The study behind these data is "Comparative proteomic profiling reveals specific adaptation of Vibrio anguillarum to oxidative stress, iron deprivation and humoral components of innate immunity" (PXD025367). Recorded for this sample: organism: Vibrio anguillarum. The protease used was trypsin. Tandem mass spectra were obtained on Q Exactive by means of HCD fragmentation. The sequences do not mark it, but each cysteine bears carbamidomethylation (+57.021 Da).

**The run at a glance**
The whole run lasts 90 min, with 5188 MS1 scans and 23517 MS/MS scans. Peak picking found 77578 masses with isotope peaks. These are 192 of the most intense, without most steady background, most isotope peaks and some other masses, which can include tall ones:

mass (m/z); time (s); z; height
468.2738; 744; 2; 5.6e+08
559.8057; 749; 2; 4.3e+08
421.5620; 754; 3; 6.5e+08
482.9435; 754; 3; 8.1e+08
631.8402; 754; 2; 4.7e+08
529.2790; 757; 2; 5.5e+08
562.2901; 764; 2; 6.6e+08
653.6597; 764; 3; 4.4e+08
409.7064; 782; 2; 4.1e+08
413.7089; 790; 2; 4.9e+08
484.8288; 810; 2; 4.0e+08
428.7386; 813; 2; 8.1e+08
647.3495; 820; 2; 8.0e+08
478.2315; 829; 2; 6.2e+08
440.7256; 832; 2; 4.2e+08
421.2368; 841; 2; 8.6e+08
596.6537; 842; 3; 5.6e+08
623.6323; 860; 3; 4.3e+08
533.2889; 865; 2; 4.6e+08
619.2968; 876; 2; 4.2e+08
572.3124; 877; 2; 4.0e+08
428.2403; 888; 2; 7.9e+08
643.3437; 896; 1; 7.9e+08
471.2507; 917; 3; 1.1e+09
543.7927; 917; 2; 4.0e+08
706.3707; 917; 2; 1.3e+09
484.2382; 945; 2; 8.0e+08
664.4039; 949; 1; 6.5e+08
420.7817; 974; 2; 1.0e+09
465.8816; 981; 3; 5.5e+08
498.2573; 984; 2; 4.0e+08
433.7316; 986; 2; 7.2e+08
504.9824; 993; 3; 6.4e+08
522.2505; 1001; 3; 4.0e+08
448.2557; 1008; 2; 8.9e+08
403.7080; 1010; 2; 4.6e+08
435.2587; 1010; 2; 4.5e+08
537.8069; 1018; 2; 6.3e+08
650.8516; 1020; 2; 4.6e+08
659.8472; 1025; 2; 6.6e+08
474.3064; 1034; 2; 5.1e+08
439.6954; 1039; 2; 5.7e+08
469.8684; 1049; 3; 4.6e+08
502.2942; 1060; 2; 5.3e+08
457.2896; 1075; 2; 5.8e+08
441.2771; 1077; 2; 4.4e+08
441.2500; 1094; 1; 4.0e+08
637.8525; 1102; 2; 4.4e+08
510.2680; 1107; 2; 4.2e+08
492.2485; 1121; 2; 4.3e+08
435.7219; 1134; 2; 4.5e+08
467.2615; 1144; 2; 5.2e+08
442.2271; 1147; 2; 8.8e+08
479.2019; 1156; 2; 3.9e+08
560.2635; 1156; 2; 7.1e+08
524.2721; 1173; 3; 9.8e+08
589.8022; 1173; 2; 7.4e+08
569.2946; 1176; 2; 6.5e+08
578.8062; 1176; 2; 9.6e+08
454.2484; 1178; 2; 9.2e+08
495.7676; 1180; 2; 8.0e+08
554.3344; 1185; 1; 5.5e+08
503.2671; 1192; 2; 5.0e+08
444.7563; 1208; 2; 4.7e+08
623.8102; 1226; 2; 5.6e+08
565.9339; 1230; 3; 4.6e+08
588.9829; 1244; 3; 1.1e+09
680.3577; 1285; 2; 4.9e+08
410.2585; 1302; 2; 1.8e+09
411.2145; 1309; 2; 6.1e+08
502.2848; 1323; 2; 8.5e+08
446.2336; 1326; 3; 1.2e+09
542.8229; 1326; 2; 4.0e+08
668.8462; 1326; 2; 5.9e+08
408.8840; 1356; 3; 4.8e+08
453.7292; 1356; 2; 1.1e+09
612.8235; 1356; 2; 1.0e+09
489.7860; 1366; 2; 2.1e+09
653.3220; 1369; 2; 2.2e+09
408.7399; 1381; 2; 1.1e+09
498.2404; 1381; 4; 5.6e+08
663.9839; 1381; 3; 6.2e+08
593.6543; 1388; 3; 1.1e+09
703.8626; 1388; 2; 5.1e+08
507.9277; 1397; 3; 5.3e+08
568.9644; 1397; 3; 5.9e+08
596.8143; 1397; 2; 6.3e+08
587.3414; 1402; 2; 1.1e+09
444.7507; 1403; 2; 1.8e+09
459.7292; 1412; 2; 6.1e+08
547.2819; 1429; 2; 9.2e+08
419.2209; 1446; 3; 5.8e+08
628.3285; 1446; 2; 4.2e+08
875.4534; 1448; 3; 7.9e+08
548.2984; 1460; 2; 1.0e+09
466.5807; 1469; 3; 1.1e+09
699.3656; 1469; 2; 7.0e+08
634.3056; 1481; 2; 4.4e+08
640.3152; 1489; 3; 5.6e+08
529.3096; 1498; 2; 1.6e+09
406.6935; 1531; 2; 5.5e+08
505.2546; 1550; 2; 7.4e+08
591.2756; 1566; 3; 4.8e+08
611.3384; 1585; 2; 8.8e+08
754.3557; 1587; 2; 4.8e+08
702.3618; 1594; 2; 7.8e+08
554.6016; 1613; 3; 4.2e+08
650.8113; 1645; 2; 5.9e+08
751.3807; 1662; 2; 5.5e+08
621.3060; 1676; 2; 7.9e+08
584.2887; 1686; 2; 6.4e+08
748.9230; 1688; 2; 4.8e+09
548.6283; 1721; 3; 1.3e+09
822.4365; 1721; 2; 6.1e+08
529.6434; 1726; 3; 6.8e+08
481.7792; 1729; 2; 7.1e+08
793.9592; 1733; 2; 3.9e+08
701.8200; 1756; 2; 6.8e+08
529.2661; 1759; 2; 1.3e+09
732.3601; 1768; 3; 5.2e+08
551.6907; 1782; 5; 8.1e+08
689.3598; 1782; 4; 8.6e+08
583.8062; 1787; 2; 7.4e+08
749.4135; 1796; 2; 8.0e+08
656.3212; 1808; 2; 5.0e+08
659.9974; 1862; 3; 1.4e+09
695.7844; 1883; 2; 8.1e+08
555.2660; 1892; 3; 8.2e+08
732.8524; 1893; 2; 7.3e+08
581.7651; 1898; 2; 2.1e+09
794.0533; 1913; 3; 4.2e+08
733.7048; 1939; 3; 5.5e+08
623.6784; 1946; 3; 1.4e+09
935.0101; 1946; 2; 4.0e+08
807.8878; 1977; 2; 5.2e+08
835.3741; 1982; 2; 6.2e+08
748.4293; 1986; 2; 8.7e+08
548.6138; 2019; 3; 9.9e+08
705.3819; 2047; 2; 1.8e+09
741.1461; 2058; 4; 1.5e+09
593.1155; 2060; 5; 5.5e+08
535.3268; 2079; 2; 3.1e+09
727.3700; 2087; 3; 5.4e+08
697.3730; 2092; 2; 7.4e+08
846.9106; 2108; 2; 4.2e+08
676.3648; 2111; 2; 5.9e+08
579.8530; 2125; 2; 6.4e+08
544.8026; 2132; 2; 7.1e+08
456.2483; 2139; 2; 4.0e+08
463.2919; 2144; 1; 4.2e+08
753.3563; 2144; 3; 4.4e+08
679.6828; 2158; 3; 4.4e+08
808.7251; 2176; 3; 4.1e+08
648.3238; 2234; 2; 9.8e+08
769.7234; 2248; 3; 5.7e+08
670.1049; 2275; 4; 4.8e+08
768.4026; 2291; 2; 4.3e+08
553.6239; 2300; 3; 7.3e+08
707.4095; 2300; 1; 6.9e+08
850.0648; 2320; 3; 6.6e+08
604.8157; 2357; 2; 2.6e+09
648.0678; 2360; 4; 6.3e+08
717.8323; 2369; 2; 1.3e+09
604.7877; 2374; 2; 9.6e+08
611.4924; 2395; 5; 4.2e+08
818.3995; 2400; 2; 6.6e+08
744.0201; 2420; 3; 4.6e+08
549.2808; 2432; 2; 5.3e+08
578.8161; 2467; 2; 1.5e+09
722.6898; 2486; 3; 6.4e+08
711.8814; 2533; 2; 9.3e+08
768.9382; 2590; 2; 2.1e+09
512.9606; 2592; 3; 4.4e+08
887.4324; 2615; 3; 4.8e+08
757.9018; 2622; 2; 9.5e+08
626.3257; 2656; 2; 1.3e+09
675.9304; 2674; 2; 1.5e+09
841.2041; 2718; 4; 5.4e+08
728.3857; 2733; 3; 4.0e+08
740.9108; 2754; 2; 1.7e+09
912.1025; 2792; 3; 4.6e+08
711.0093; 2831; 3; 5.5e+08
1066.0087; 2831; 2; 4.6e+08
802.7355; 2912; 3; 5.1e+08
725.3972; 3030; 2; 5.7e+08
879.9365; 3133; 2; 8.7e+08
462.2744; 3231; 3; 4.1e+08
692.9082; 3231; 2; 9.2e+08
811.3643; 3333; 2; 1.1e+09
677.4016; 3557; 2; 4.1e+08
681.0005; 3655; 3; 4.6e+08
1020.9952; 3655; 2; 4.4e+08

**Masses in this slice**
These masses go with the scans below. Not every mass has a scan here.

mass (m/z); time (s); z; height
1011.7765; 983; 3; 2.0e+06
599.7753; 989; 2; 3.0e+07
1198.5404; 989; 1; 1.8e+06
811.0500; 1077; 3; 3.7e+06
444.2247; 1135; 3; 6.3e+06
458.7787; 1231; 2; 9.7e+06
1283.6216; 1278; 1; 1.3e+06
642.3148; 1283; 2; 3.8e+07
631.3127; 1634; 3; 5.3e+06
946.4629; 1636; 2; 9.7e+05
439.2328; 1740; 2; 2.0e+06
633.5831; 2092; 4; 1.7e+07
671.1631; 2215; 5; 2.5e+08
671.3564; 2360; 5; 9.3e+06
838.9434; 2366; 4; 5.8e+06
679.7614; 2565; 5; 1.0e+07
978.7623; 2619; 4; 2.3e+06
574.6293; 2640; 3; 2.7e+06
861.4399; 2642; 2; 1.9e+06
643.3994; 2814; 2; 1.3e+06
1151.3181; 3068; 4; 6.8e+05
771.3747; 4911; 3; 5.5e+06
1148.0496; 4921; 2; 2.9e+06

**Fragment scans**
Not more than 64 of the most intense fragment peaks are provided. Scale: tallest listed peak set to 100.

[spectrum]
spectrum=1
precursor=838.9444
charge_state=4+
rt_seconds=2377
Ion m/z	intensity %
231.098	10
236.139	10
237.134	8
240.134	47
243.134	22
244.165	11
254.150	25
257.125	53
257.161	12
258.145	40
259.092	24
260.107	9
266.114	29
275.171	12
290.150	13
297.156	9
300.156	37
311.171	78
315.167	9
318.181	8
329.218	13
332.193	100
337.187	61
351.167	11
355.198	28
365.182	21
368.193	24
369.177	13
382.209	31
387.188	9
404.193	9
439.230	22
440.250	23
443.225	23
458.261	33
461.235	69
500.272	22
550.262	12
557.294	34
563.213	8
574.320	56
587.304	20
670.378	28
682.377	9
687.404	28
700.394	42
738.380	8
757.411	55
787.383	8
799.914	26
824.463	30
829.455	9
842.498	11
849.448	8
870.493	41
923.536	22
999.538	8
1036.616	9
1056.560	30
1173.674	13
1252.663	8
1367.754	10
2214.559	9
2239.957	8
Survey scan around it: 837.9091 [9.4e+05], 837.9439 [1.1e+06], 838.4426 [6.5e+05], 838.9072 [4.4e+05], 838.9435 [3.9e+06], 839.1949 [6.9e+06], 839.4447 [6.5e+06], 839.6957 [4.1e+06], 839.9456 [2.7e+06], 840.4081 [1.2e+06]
Labelled peaks: 275.171 = y2 | 332.193 = y3 | 461.235 = y4 | 574.320 = y5 | 687.404 = y6 | 824.463 = y7 | 923.536 = y8 | 1036.616 = y9 | 1173.674 = y10 | 1367.754 = y12 | 799.914 = y14^2 | 849.448 = y15^2 | 329.218 = b3 | 458.261 = b4 | 587.304 = b5 | 700.394 = b6 | 757.411 = b7 | 870.493 = b8 | 999.538 = b9 | 500.272 = b9^2 | 1056.560 = b10 | 257.161 = y2-18 | 258.145 = y2-17 | 315.167 = y3-17 | 443.225 = y4-18 | 557.294 = y5-17 | 670.378 = y6-17 | 440.250 = b4-18 | 682.377 = b6-18 | 842.498 = a8 | 231.098 = internal-EE-28 | 237.134 = internal-VH | 243.134 = internal-EL | 254.150 = internal-GPV | 257.125 = internal-NAA | 259.092 = internal-EE | 260.107 = internal-VC | 290.150 = internal-AAF | 300.156 = internal-ELG | 311.171 = internal-PVN | 318.181 = internal-AFV | 368.193 = internal-GPVN | 369.177 = internal-KEE-18 | 382.209 = internal-PVNA | 387.188 = internal-KEE | 404.193 = internal-NAAF
Hits:
1. SLKEELGIEGPVNAAFVCAGHHIVHIIQ(+0.98)GQK [0.98]

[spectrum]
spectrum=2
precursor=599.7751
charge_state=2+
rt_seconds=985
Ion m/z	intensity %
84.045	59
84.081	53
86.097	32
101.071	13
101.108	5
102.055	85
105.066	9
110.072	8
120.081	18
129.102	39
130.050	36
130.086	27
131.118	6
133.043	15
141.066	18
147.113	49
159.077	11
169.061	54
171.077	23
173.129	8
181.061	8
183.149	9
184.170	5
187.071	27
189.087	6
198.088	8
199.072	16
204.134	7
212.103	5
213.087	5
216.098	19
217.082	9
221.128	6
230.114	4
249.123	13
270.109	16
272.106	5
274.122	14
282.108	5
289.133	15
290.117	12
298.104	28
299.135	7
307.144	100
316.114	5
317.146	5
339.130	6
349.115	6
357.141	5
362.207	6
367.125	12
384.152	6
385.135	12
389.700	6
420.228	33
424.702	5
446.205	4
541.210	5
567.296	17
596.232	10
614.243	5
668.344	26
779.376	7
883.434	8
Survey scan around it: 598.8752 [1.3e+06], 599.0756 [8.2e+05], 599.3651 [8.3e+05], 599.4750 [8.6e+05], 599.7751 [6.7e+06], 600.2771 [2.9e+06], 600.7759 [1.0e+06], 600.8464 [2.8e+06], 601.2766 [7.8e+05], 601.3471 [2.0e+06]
Labelled peaks: 147.113 = y1 | 307.144 = y2 | 420.228 = y3 | 567.296 = y4 | 668.344 = y5 | 883.434 = y7 | 187.071 = b2 | 316.114 = b3 | 129.102 = y1-18 | 130.086 = y1-17 | 289.133 = y2-18 | 290.117 = y2-17 | 779.376 = y6-17 | 389.700 = y6-18^2 | 169.061 = b2-18 | 298.104 = b3-18 | 385.135 = b4-18 | 614.243 = b6-18 | 102.055 = a1 | 159.077 = a2 | 189.087 = internal-ES-28 | 198.088 = internal-SQ-18 | 199.072 = internal-ES-18 | 212.103 = internal-QT-18 | 216.098 = internal-SQ | 217.082 = internal-ES | 221.128 = internal-TF-28 | 230.114 = internal-QT | 249.123 = internal-TF | 274.122 = internal-LC | 299.135 = internal-SQT-18 | 317.146 = internal-SQT | 362.207 = internal-TFL | 84.045 = immonium E-18 | 84.081 = immonium K-17 | 86.097 = immonium L/I | 101.071 = immonium Q | 101.108 = immonium K | 120.081 = immonium F | 133.043 = immonium C(cam)
Hits:
1. EGESQTFLCK [0.99]

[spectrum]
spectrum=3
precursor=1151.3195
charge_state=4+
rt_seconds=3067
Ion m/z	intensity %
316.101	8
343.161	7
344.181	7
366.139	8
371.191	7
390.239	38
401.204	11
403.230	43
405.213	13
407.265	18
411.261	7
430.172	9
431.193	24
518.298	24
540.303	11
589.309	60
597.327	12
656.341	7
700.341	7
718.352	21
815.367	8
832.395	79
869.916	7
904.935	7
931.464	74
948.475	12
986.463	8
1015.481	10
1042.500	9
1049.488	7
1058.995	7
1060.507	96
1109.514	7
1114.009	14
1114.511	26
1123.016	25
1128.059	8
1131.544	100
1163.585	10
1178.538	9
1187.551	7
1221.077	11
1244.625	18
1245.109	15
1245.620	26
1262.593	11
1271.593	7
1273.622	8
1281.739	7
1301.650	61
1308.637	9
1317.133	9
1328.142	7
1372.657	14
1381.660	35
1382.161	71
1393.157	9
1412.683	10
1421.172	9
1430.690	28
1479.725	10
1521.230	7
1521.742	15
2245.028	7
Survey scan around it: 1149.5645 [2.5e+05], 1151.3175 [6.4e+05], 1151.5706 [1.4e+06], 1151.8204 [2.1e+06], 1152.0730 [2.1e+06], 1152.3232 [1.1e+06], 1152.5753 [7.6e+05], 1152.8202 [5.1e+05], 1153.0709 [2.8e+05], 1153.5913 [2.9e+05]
Labelled peaks: 403.230 = y3 | 589.309 = y4 | 718.352 = y5 | 832.395 = y6 | 931.464 = y7 | 1060.507 = y8 | 1131.544 = y9 | 1244.625 = y10 | 1301.650 = y11 | 1430.690 = y12 | 390.239 = b3 | 518.298 = b4 | 948.475 = b8 | 1128.059 = b19^2 | 1163.585 = b20^2 | 1245.109 = b21^2 | 1273.622 = b22^2 | 1317.133 = b23^2 | 1381.660 = b24^2 | 1479.725 = b26^2 | 700.341 = y5-18 | 815.367 = y6-17 | 1042.500 = y8-18 | 1114.511 = y9-17 | 1412.683 = y12-18 | 1372.657 = b24-18^2 | 1421.172 = b25-18^2 | 1521.230 = b27-18^2 | 1521.742 = b27-17^2 | 343.161 = internal-EVN | 344.181 = internal-TLE | 371.191 = internal-EGLA | 401.204 = internal-TLEG | 405.213 = internal-YLQ | 411.261 = internal-PVTL | 430.172 = internal-NEW | 431.193 = internal-PGFE | 540.303 = internal-PVTLE | 597.327 = internal-PVTLEG | 656.341 = internal-PGFEPK | 1245.620 = b21^2+i | 1382.161 = b24^2+i
Hits:
1. LYLQPGFEPKPEFIHQSQDAYGSEPVTLEGLAEVNEWVER [0.99]

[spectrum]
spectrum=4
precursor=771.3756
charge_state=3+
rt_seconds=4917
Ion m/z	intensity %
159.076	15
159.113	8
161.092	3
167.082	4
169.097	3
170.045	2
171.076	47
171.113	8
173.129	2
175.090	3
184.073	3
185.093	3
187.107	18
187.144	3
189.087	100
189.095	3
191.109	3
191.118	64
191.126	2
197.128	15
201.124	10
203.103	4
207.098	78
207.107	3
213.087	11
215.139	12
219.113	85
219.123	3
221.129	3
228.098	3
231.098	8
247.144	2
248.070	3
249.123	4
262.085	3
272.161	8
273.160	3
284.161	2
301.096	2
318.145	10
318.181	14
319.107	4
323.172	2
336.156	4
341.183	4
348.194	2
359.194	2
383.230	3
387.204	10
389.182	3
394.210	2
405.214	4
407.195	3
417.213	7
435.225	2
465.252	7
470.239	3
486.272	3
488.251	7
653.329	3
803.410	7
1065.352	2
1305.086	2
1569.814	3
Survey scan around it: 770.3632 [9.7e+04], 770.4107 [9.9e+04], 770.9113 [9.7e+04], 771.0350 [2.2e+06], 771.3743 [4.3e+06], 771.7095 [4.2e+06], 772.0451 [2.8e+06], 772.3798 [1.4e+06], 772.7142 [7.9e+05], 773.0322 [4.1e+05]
Labelled peaks: 207.098 = y2 | 219.113 = b2 | 318.181 = b3 | 405.214 = b4 | 653.329 = b6 | 189.087 = y2-18 | 359.194 = y4-18 | 387.204 = b4-18 | 488.251 = b5-18 | 191.118 = a2 | 159.076 = internal-AS | 159.113 = internal-VS-28 | 169.097 = internal-VS-18 | 171.113 = internal-AV | 173.129 = internal-LS-28 | 187.107 = internal-VS | 187.144 = internal-LT-28 | 197.128 = internal-LT-18 | 201.124 = internal-LS | 203.103 = internal-TE-28 | 213.087 = internal-TE-18 | 215.139 = internal-LT | 221.129 = internal-TF-28 | 231.098 = internal-TE | 247.144 = internal-FV | 248.070 = internal-SC | 249.123 = internal-TF | 262.085 = internal-CT | 272.161 = internal-TGL | 301.096 = internal-CTG-18 | 318.145 = internal-STF-18 | 319.107 = internal-CTG | 336.156 = internal-STF | 348.194 = internal-TFV | 435.225 = internal-VSTF
Hits:
1. FAVSTFVSVLTEM(+15.99)ASSCTGLST picked at isotope +1 [0.60]
2. other [0.40]

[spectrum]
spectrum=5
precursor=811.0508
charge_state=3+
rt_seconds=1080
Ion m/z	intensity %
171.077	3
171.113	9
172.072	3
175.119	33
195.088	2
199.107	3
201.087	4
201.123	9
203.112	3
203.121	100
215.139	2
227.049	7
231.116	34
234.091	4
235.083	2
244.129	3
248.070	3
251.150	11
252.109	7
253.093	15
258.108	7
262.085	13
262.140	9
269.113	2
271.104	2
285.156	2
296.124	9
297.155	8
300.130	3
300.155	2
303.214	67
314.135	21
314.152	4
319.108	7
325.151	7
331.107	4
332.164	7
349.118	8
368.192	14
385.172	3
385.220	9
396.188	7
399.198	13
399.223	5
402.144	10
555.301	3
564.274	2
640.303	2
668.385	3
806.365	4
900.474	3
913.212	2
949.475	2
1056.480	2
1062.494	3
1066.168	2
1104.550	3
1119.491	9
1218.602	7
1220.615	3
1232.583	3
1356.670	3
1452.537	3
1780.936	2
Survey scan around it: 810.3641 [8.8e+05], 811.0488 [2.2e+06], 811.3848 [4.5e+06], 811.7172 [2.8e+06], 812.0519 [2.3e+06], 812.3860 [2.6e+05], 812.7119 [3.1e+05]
Labelled peaks: 175.119 = y1 | 303.214 = y2 | 555.301 = y4 | 668.385 = y5 | 385.220 = y6^2 | 900.474 = y7 | 1218.602 = y10 | 231.116 = b2 | 332.164 = b3 | 314.152 = b3-18 | 203.121 = a2 | 171.113 = internal-PT-28 | 172.072 = internal-NG | 199.107 = internal-PT | 201.123 = internal-VT | 215.139 = internal-TI | 234.091 = internal-TC-28 | 244.129 = internal-DK | 248.070 = internal-CS | 251.150 = internal-IH | 252.109 = internal-HN | 253.093 = internal-HD | 262.085 = internal-TC | 296.124 = internal-PTD-18 | 314.135 = internal-PTD | 319.108 = internal-CSA | 331.107 = internal-TCS-18 | 349.118 = internal-TCS | 385.172 = internal-APTD | 564.274 = internal-PTDIH
Hits:
1. MVTCSAPTDIHNGFMTIHDKR [0.99]

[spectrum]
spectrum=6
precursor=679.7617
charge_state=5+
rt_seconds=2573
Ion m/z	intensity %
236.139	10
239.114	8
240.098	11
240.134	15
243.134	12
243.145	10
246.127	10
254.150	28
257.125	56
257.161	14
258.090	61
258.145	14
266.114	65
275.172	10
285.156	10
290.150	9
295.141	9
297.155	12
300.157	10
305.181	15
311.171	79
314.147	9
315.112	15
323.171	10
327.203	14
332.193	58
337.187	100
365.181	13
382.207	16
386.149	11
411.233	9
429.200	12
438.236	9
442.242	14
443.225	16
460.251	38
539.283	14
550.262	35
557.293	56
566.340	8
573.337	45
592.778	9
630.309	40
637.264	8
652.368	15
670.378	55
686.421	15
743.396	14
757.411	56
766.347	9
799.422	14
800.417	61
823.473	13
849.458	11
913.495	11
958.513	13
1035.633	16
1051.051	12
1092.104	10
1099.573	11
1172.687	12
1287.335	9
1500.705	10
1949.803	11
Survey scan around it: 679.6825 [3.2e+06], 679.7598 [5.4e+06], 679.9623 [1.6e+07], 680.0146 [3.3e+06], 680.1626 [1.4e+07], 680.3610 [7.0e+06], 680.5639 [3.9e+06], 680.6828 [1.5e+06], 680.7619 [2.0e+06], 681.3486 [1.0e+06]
Labelled peaks: 275.172 = y2 | 332.193 = y3 | 460.251 = y4 | 573.337 = y5 | 686.421 = y6 | 823.473 = y7 | 1035.633 = y9 | 1172.687 = y10 | 799.422 = y14^2 | 630.309 = b5 | 743.396 = b6 | 800.417 = b7 | 913.495 = b8 | 1099.573 = b10 | 257.161 = y2-18 | 258.145 = y2-17 | 442.242 = y4-18 | 443.225 = y4-17 | 254.150 = internal-GPV | 257.125 = internal-NAA | 285.156 = internal-VNA | 290.150 = internal-AAF | 300.157 = internal-ELG | 311.171 = internal-PVN | 314.147 = internal-QGQ | 382.207 = internal-PVNA | 429.200 = internal-EELG
Hits:
1. (+43.01)-SLKEELGIEGPVNAAFVCAGHHIVHIIQGQK [0.40]
2. other [0.60]

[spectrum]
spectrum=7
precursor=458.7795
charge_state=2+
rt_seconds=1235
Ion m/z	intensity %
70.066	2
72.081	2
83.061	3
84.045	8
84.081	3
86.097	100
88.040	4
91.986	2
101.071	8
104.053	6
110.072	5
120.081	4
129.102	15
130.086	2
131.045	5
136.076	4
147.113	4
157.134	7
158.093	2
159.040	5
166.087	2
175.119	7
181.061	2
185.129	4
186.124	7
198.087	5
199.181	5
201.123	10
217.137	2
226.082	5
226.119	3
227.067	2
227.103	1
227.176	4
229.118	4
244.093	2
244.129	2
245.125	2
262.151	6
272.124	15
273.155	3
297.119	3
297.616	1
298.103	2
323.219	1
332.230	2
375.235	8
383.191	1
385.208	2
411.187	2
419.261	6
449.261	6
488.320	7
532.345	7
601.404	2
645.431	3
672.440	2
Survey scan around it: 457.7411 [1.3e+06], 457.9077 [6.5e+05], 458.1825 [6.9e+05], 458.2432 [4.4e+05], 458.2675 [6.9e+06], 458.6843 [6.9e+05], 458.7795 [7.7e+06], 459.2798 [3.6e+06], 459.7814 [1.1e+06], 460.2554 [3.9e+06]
Labelled peaks: 147.113 = y1 | 332.230 = y3 | 419.261 = y4 | 532.345 = y5 | 645.431 = y6 | 323.219 = y6^2 | 159.040 = b1 | 272.124 = b2 | 385.208 = b3 | 129.102 = y1-18 | 130.086 = y1-17 | 131.045 = a1 | 244.129 = a2 | 186.124 = internal-GK | 199.181 = internal-LL-28 | 201.123 = internal-LS | 227.176 = internal-LL | 273.155 = internal-SGK | 84.081 = immonium K-17 | 86.097 = immonium L/I | 88.040 = immonium D
Hits:
1. (+43.01)-DLLLSGKK [0.85]
2. other [0.15]

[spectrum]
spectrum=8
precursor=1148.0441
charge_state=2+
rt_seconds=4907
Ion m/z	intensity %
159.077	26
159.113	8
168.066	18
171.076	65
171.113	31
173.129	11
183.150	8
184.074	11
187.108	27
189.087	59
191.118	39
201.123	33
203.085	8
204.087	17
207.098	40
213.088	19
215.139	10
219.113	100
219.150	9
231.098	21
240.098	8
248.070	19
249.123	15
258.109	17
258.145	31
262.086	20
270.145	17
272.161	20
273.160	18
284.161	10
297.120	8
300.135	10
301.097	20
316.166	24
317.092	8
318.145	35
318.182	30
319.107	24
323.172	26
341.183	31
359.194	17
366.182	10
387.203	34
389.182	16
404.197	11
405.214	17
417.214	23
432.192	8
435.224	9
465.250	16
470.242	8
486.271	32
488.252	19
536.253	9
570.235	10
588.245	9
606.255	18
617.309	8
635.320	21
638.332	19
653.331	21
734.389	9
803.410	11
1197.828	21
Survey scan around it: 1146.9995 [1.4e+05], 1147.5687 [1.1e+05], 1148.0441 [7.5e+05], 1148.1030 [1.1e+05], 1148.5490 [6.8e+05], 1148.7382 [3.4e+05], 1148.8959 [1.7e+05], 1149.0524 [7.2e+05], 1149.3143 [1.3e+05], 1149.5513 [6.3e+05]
Labelled peaks: 207.098 = y2 | 219.113 = b2 | 318.182 = b3 | 405.214 = b4 | 653.331 = b6 | 189.087 = y2-18 | 359.194 = y4-18 | 387.203 = b4-18 | 488.252 = b5-18 | 635.320 = b6-18 | 734.389 = b7-18 | 191.118 = a2 | 258.145 = internal-AVS | 272.161 = internal-TGL | 301.097 = internal-CTG-18 | 319.107 = internal-CTG | 432.192 = internal-CTGL | 435.224 = internal-VSTF
Hits:
1. FAVSTFVSVLTEMASSCTGLST [0.60]
2. other [0.40]

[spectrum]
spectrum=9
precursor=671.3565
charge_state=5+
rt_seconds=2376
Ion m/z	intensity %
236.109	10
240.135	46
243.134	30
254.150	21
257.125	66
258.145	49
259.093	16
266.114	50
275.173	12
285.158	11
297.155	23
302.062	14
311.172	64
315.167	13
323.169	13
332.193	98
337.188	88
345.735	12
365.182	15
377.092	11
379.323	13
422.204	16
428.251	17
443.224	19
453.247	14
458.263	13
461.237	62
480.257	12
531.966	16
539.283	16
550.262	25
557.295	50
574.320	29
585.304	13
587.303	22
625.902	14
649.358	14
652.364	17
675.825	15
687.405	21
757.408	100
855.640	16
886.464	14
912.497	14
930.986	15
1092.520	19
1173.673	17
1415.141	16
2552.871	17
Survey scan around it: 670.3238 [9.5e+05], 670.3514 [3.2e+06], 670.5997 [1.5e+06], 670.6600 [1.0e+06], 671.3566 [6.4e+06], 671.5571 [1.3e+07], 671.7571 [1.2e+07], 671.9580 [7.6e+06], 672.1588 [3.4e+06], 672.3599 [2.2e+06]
Same neutral mass as scan 1, at another charge and at about the same time. Recurring here: that scan's b5, b7, y2, y3, y4, y5, y6 and y10.
Labelled peaks: 275.173 = y2 | 332.193 = y3 | 461.237 = y4 | 574.320 = y5 | 687.405 = y6 | 1173.673 = y10 | 458.263 = b4 | 587.303 = b5 | 757.408 = b7 | 258.145 = y2-17 | 315.167 = y3-17 | 443.224 = y4-18 | 557.295 = y5-17 | 254.150 = internal-GPV | 257.125 = internal-NAA | 285.158 = internal-VNA | 311.172 = internal-PVN | 453.247 = internal-PVNAA
Hits:
1. SLKEELGIEGPVNAAFVCAGHHIVHIIQ(+0.98)GQK [0.85]
2. other [0.15]

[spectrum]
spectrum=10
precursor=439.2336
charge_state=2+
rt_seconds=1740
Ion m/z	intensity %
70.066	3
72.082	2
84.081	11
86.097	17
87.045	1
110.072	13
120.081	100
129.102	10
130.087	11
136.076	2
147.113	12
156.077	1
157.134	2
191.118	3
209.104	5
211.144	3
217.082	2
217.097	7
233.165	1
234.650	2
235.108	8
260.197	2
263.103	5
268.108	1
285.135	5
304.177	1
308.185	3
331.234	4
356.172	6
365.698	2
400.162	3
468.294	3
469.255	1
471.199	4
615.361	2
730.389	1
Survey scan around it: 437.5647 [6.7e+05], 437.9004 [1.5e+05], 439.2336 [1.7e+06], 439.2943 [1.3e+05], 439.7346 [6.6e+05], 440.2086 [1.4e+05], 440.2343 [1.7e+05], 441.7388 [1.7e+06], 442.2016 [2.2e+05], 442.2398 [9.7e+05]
Labelled peaks: 147.113 = y1 | 260.197 = y2 | 331.234 = y3 | 468.294 = y4 | 234.650 = y4^2 | 615.361 = y5 | 308.185 = y5^2 | 730.389 = y6 | 365.698 = y6^2 | 263.103 = b2 | 129.102 = y1-18 | 130.087 = y1-17 | 235.108 = a2 | 209.104 = internal-HA | 285.135 = internal-FH | 356.172 = internal-FHA | 400.162 = internal-DFH | 469.255 = internal-FHAL | 471.199 = internal-DFHA | 84.081 = immonium K-17 | 86.097 = immonium L/I | 110.072 = immonium H | 120.081 = immonium F
Hits:
1. FDFHALK [0.99]

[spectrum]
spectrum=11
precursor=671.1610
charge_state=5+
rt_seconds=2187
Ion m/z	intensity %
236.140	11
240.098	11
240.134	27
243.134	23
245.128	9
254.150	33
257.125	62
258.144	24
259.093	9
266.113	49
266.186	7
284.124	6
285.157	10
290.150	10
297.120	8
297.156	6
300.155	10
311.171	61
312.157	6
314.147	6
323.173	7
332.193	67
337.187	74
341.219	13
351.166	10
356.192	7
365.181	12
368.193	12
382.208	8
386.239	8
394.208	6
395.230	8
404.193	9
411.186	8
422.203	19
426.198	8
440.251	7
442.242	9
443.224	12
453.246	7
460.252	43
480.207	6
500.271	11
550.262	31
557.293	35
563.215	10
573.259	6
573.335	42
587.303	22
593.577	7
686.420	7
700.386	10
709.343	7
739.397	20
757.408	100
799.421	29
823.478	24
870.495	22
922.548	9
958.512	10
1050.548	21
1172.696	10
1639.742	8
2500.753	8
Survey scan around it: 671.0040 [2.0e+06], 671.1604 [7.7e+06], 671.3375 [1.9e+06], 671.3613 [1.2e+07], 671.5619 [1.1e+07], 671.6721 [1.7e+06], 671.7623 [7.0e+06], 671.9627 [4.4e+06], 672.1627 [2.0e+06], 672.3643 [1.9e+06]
Relative to scan 9, the neutral mass is about 0.98 Da lighter. Shared peaks include scan 9's b5, b7 and y3. Shifted by that mass: that scan's y4 to 460.252, y5 to 573.335, y6 to 686.420, y10 to 1172.696.
Labelled peaks: 332.193 = y3 | 460.252 = y4 | 573.335 = y5 | 686.420 = y6 | 823.478 = y7 | 922.548 = y8 | 1172.696 = y10 | 799.421 = y14^2 | 1050.548 = y19^2 | 587.303 = b5 | 700.386 = b6 | 757.408 = b7 | 870.495 = b8 | 500.271 = b9^2 | 258.144 = y2-17 | 442.242 = y4-18 | 443.224 = y4-17 | 440.251 = b4-18 | 739.397 = b7-18 | 243.134 = internal-EL | 254.150 = internal-GPV | 257.125 = internal-NAA | 259.093 = internal-EE | 266.113 = internal-EGP-18 | 284.124 = internal-EGP | 285.157 = internal-VNA | 290.150 = internal-AAF | 300.155 = internal-ELG | 311.171 = internal-PVN | 314.147 = internal-QGQ | 356.192 = internal-VNAA | 368.193 = internal-GPVN | 382.208 = internal-PVNA | 404.193 = internal-NAAF | 453.246 = internal-PVNAA
Hits:
1. SLKEELGIEGPVNAAFVCAGHHIVHIIQGQK [0.90]

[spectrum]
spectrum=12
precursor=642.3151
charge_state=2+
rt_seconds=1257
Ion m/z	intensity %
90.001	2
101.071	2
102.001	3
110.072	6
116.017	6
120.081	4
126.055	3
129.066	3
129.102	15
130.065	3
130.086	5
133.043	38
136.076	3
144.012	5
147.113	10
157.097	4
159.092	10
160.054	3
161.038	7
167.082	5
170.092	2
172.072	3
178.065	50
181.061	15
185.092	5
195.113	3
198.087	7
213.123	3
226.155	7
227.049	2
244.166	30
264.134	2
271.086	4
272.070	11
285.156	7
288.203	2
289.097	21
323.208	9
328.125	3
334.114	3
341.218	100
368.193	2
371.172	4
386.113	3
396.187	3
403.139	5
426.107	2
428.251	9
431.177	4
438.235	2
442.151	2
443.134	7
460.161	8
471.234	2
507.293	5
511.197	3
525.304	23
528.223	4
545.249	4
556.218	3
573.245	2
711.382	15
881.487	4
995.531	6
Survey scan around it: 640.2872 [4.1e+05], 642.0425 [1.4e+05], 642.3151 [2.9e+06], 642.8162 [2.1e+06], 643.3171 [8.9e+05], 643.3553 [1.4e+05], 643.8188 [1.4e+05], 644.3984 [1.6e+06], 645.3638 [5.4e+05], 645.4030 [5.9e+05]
Labelled peaks: 147.113 = y1 | 244.166 = y2 | 341.218 = y3 | 428.251 = y4 | 525.304 = y5 | 711.382 = y6 | 881.487 = y8 | 995.531 = y9 | 289.097 = b2 | 403.139 = b3 | 460.161 = b4 | 573.245 = b5 | 129.102 = y1-18 | 130.086 = y1-17 | 226.155 = y2-18 | 323.208 = y3-18 | 507.293 = y5-18 | 271.086 = b2-18 | 272.070 = b2-17 | 386.113 = b3-17 | 442.151 = b4-18 | 443.134 = b4-17 | 556.218 = b5-17 | 133.043 = a1 | 545.249 = a5 | 157.097 = internal-PS-28 | 167.082 = internal-PS-18 | 172.072 = internal-NG | 185.092 = internal-PS | 195.113 = internal-PP | 285.156 = internal-NGI | 371.172 = internal-WPS | 471.234 = internal-NGIW | 101.071 = immonium Q | 159.092 = immonium W
Hits:
1. CQNGIWPSPPK [0.99]

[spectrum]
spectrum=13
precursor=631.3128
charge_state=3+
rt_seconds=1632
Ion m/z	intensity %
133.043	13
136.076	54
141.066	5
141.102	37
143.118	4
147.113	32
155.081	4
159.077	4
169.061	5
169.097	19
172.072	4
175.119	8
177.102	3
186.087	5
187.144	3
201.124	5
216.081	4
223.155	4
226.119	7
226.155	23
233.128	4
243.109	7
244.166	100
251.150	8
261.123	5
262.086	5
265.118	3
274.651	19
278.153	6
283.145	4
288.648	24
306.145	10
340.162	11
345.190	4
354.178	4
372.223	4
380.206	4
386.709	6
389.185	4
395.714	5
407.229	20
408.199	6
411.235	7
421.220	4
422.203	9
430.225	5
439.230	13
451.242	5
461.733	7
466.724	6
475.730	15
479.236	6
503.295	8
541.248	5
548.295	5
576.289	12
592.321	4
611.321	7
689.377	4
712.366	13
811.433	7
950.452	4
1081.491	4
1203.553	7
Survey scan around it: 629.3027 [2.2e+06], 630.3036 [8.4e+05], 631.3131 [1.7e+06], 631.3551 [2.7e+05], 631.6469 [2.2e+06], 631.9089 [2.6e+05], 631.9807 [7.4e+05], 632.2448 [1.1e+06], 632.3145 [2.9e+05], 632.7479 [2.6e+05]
Labelled peaks: 147.113 = y1 | 244.166 = y2 | 407.229 = y3 | 611.321 = y5 | 712.366 = y6 | 811.433 = y7 | 1203.553 = y10 | 169.097 = b2 | 226.119 = b3 | 340.162 = b4 | 439.230 = b5 | 576.289 = b6 | 288.648 = b6^2 | 689.377 = b7 | 345.190 = b7^2 | 395.714 = b8^2 | 950.452 = b9 | 475.730 = b9^2 | 1081.491 = b10 | 541.248 = b10^2 | 226.155 = y2-18 | 421.220 = b5-18 | 422.203 = b5-17 | 386.709 = b8-18^2 | 466.724 = b9-18^2 | 141.102 = a2 | 411.235 = a5 | 548.295 = a6 | 141.066 = internal-TG-18 | 159.077 = internal-TG | 172.072 = internal-GN | 201.124 = internal-VT | 223.155 = internal-HL-28 | 233.128 = internal-YP-28 | 243.109 = internal-AGN | 251.150 = internal-HL | 261.123 = internal-YP | 262.086 = internal-TC | 306.145 = internal-TGF | 389.185 = internal-MVTG | 408.199 = internal-GNVH | 133.043 = immonium C(cam) | 136.076 = immonium Y
Hits:
1. PAGNVHLTCMVTGFYPK [0.99]

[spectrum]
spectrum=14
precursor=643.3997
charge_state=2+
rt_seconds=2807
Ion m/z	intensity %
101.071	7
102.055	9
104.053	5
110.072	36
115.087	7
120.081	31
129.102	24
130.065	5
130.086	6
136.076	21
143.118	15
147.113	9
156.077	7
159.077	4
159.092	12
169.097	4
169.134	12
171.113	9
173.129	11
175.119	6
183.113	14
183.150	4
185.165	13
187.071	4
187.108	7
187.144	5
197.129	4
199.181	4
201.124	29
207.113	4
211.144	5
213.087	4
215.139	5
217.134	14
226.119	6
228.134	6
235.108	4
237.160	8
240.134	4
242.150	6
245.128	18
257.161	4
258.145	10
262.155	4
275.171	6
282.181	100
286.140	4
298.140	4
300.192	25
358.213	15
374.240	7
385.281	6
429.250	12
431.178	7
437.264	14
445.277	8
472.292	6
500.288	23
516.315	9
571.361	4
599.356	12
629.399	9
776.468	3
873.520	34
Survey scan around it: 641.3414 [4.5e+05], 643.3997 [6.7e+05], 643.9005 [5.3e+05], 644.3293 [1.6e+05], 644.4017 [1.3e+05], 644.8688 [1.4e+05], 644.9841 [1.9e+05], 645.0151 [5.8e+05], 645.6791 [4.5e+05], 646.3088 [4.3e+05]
Labelled peaks: 147.113 = y1 | 275.171 = y2 | 374.240 = y3 | 445.277 = y4 | 516.315 = y5 | 629.399 = y6 | 776.468 = y7 | 873.520 = y8 | 437.264 = y8^2 | 201.124 = b2 | 300.192 = b3 | 129.102 = y1-18 | 130.086 = y1-17 | 257.161 = y2-18 | 258.145 = y2-17 | 183.113 = b2-18 | 282.181 = b3-18 | 173.129 = a2 | 143.118 = internal-AV-28 | 169.097 = internal-SV-18 | 171.113 = internal-AV | 183.150 = internal-IP-28 | 187.108 = internal-SV | 211.144 = internal-IP | 217.134 = internal-PF-28 | 228.134 = internal-VQ | 242.150 = internal-AAV | 245.128 = internal-PF | 358.213 = internal-IPF | 429.250 = internal-PFLA | 500.288 = internal-PFLAA | 599.356 = internal-PFLAAV | 101.071 = immonium Q | 120.081 = immonium F
Hits:
1. LSVIPFLAAVQK [0.99]

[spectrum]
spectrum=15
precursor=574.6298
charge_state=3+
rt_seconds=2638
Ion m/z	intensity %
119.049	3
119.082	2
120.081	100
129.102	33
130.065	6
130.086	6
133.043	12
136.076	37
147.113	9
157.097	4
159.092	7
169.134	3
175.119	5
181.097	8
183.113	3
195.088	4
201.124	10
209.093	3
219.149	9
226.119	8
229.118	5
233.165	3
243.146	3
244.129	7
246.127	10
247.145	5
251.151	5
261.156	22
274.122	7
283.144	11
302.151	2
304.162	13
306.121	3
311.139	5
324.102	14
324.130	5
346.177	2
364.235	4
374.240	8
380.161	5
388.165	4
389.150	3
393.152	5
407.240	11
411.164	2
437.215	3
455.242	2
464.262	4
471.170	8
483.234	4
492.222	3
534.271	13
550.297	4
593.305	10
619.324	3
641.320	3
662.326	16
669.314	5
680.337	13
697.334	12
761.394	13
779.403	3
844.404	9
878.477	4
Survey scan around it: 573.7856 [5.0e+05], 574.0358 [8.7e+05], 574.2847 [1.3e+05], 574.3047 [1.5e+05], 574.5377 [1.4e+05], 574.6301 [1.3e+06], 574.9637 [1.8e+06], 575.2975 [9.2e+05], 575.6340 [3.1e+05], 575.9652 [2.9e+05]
Labelled peaks: 147.113 = y1 | 261.156 = y2 | 374.240 = y3 | 534.271 = y4 | 697.334 = y5 | 844.404 = y6 | 157.097 = b1 | 407.240 = b3 | 464.262 = b4 | 593.305 = b5 | 680.337 = b6 | 779.403 = b7 | 878.477 = b8 | 130.086 = y1-17 | 243.146 = y2-18 | 244.129 = y2-17 | 662.326 = b6-18 | 761.394 = b7-18 | 129.102 = a1 | 195.088 = internal-HG | 219.149 = internal-VF-28 | 246.127 = internal-CL-28 | 247.145 = internal-VF | 251.151 = internal-LH | 274.122 = internal-CL | 283.144 = internal-FY-28 | 306.121 = internal-HGE-18 | 311.139 = internal-FY | 324.102 = internal-YC | 324.130 = internal-HGE | 388.165 = internal-CLN | 411.164 = internal-HGES | 437.215 = internal-LHGE | 471.170 = internal-FYC | 120.081 = immonium F | 133.043 = immonium C(cam) | 136.076 = immonium Y
Hits:
1. (+43.01)-ILHGESVVFYCLNK [0.90]

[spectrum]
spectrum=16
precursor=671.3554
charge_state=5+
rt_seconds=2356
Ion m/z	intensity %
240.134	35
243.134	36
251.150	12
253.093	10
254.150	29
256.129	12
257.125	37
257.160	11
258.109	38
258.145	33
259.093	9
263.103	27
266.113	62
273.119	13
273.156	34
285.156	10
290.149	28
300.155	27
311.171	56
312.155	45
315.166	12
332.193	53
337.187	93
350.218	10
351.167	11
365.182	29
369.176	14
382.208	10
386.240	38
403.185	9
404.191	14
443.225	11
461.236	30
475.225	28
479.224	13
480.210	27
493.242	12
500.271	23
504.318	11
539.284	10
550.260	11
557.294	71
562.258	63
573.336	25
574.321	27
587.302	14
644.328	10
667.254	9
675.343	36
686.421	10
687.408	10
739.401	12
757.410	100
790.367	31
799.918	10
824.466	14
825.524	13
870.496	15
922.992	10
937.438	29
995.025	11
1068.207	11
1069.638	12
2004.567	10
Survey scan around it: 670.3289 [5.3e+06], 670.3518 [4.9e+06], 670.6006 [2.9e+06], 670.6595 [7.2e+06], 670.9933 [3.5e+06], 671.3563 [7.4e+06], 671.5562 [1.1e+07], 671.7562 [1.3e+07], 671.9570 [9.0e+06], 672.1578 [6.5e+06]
The same precursor as scan 9 and at about the same time. Recurring here: scan 9's b5, b7, y3, y4, y5 and y6.
Labelled peaks: 332.193 = y3 | 461.236 = y4 | 574.321 = y5 | 687.408 = y6 | 824.466 = y7 | 799.918 = y14^2 | 922.992 = y16^2 | 587.302 = b5 | 757.410 = b7 | 870.496 = b8 | 500.271 = b9^2 | 257.160 = y2-18 | 258.145 = y2-17 | 315.166 = y3-17 | 443.225 = y4-18 | 557.294 = y5-17 | 739.401 = b7-18 | 254.150 = internal-GPV | 257.125 = internal-NAA | 285.156 = internal-VNA | 290.149 = internal-AAF | 300.155 = internal-ELG | 311.171 = internal-PVN | 350.218 = internal-HIV | 382.208 = internal-PVNA | 403.185 = internal-AGHH | 404.191 = internal-NAAF
Hits:
1. SLKEELGIEGPVNAAFVCAGHHIVHIIQ(+0.98)GQK [0.85]
2. other [0.15]

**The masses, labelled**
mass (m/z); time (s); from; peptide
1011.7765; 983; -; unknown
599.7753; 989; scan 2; EGESQTFLCK
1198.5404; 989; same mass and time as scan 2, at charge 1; EGESQTFLCK
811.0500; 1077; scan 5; MVTCSAPTDIHNGFMTIHDKR
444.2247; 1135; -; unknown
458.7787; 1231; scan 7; (+43.01)-DLLLSGKK
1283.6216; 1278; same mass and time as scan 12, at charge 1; CQNGIWPSPPK
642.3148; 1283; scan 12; CQNGIWPSPPK
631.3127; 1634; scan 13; PAGNVHLTCMVTGFYPK
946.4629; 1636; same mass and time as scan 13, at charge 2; PAGNVHLTCMVTGFYPK
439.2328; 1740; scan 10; FDFHALK
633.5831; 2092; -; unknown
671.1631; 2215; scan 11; SLKEELGIEGPVNAAFVCAGHHIVHIIQGQK
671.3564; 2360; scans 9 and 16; SLKEELGIEGPVNAAFVCAGHHIVHIIQ(+0.98)GQK
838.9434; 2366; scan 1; SLKEELGIEGPVNAAFVCAGHHIVHIIQ(+0.98)GQK
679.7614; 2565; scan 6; (+43.01)-SLKEELGIEGPVNAAFVCAGHHIVHIIQGQK (only a guess)
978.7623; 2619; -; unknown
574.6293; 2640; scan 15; (+43.01)-ILHGESVVFYCLNK
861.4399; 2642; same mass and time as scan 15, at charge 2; (+43.01)-ILHGESVVFYCLNK
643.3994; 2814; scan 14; LSVIPFLAAVQK
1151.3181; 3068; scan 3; LYLQPGFEPKPEFIHQSQDAYGSEPVTLEGLAEVNEWVER
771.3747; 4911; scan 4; FAVSTFVSVLTEM(+15.99)ASSCTGLST picked at isotope +1 (uncertain)
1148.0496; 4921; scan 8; FAVSTFVSVLTEMASSCTGLST (uncertain)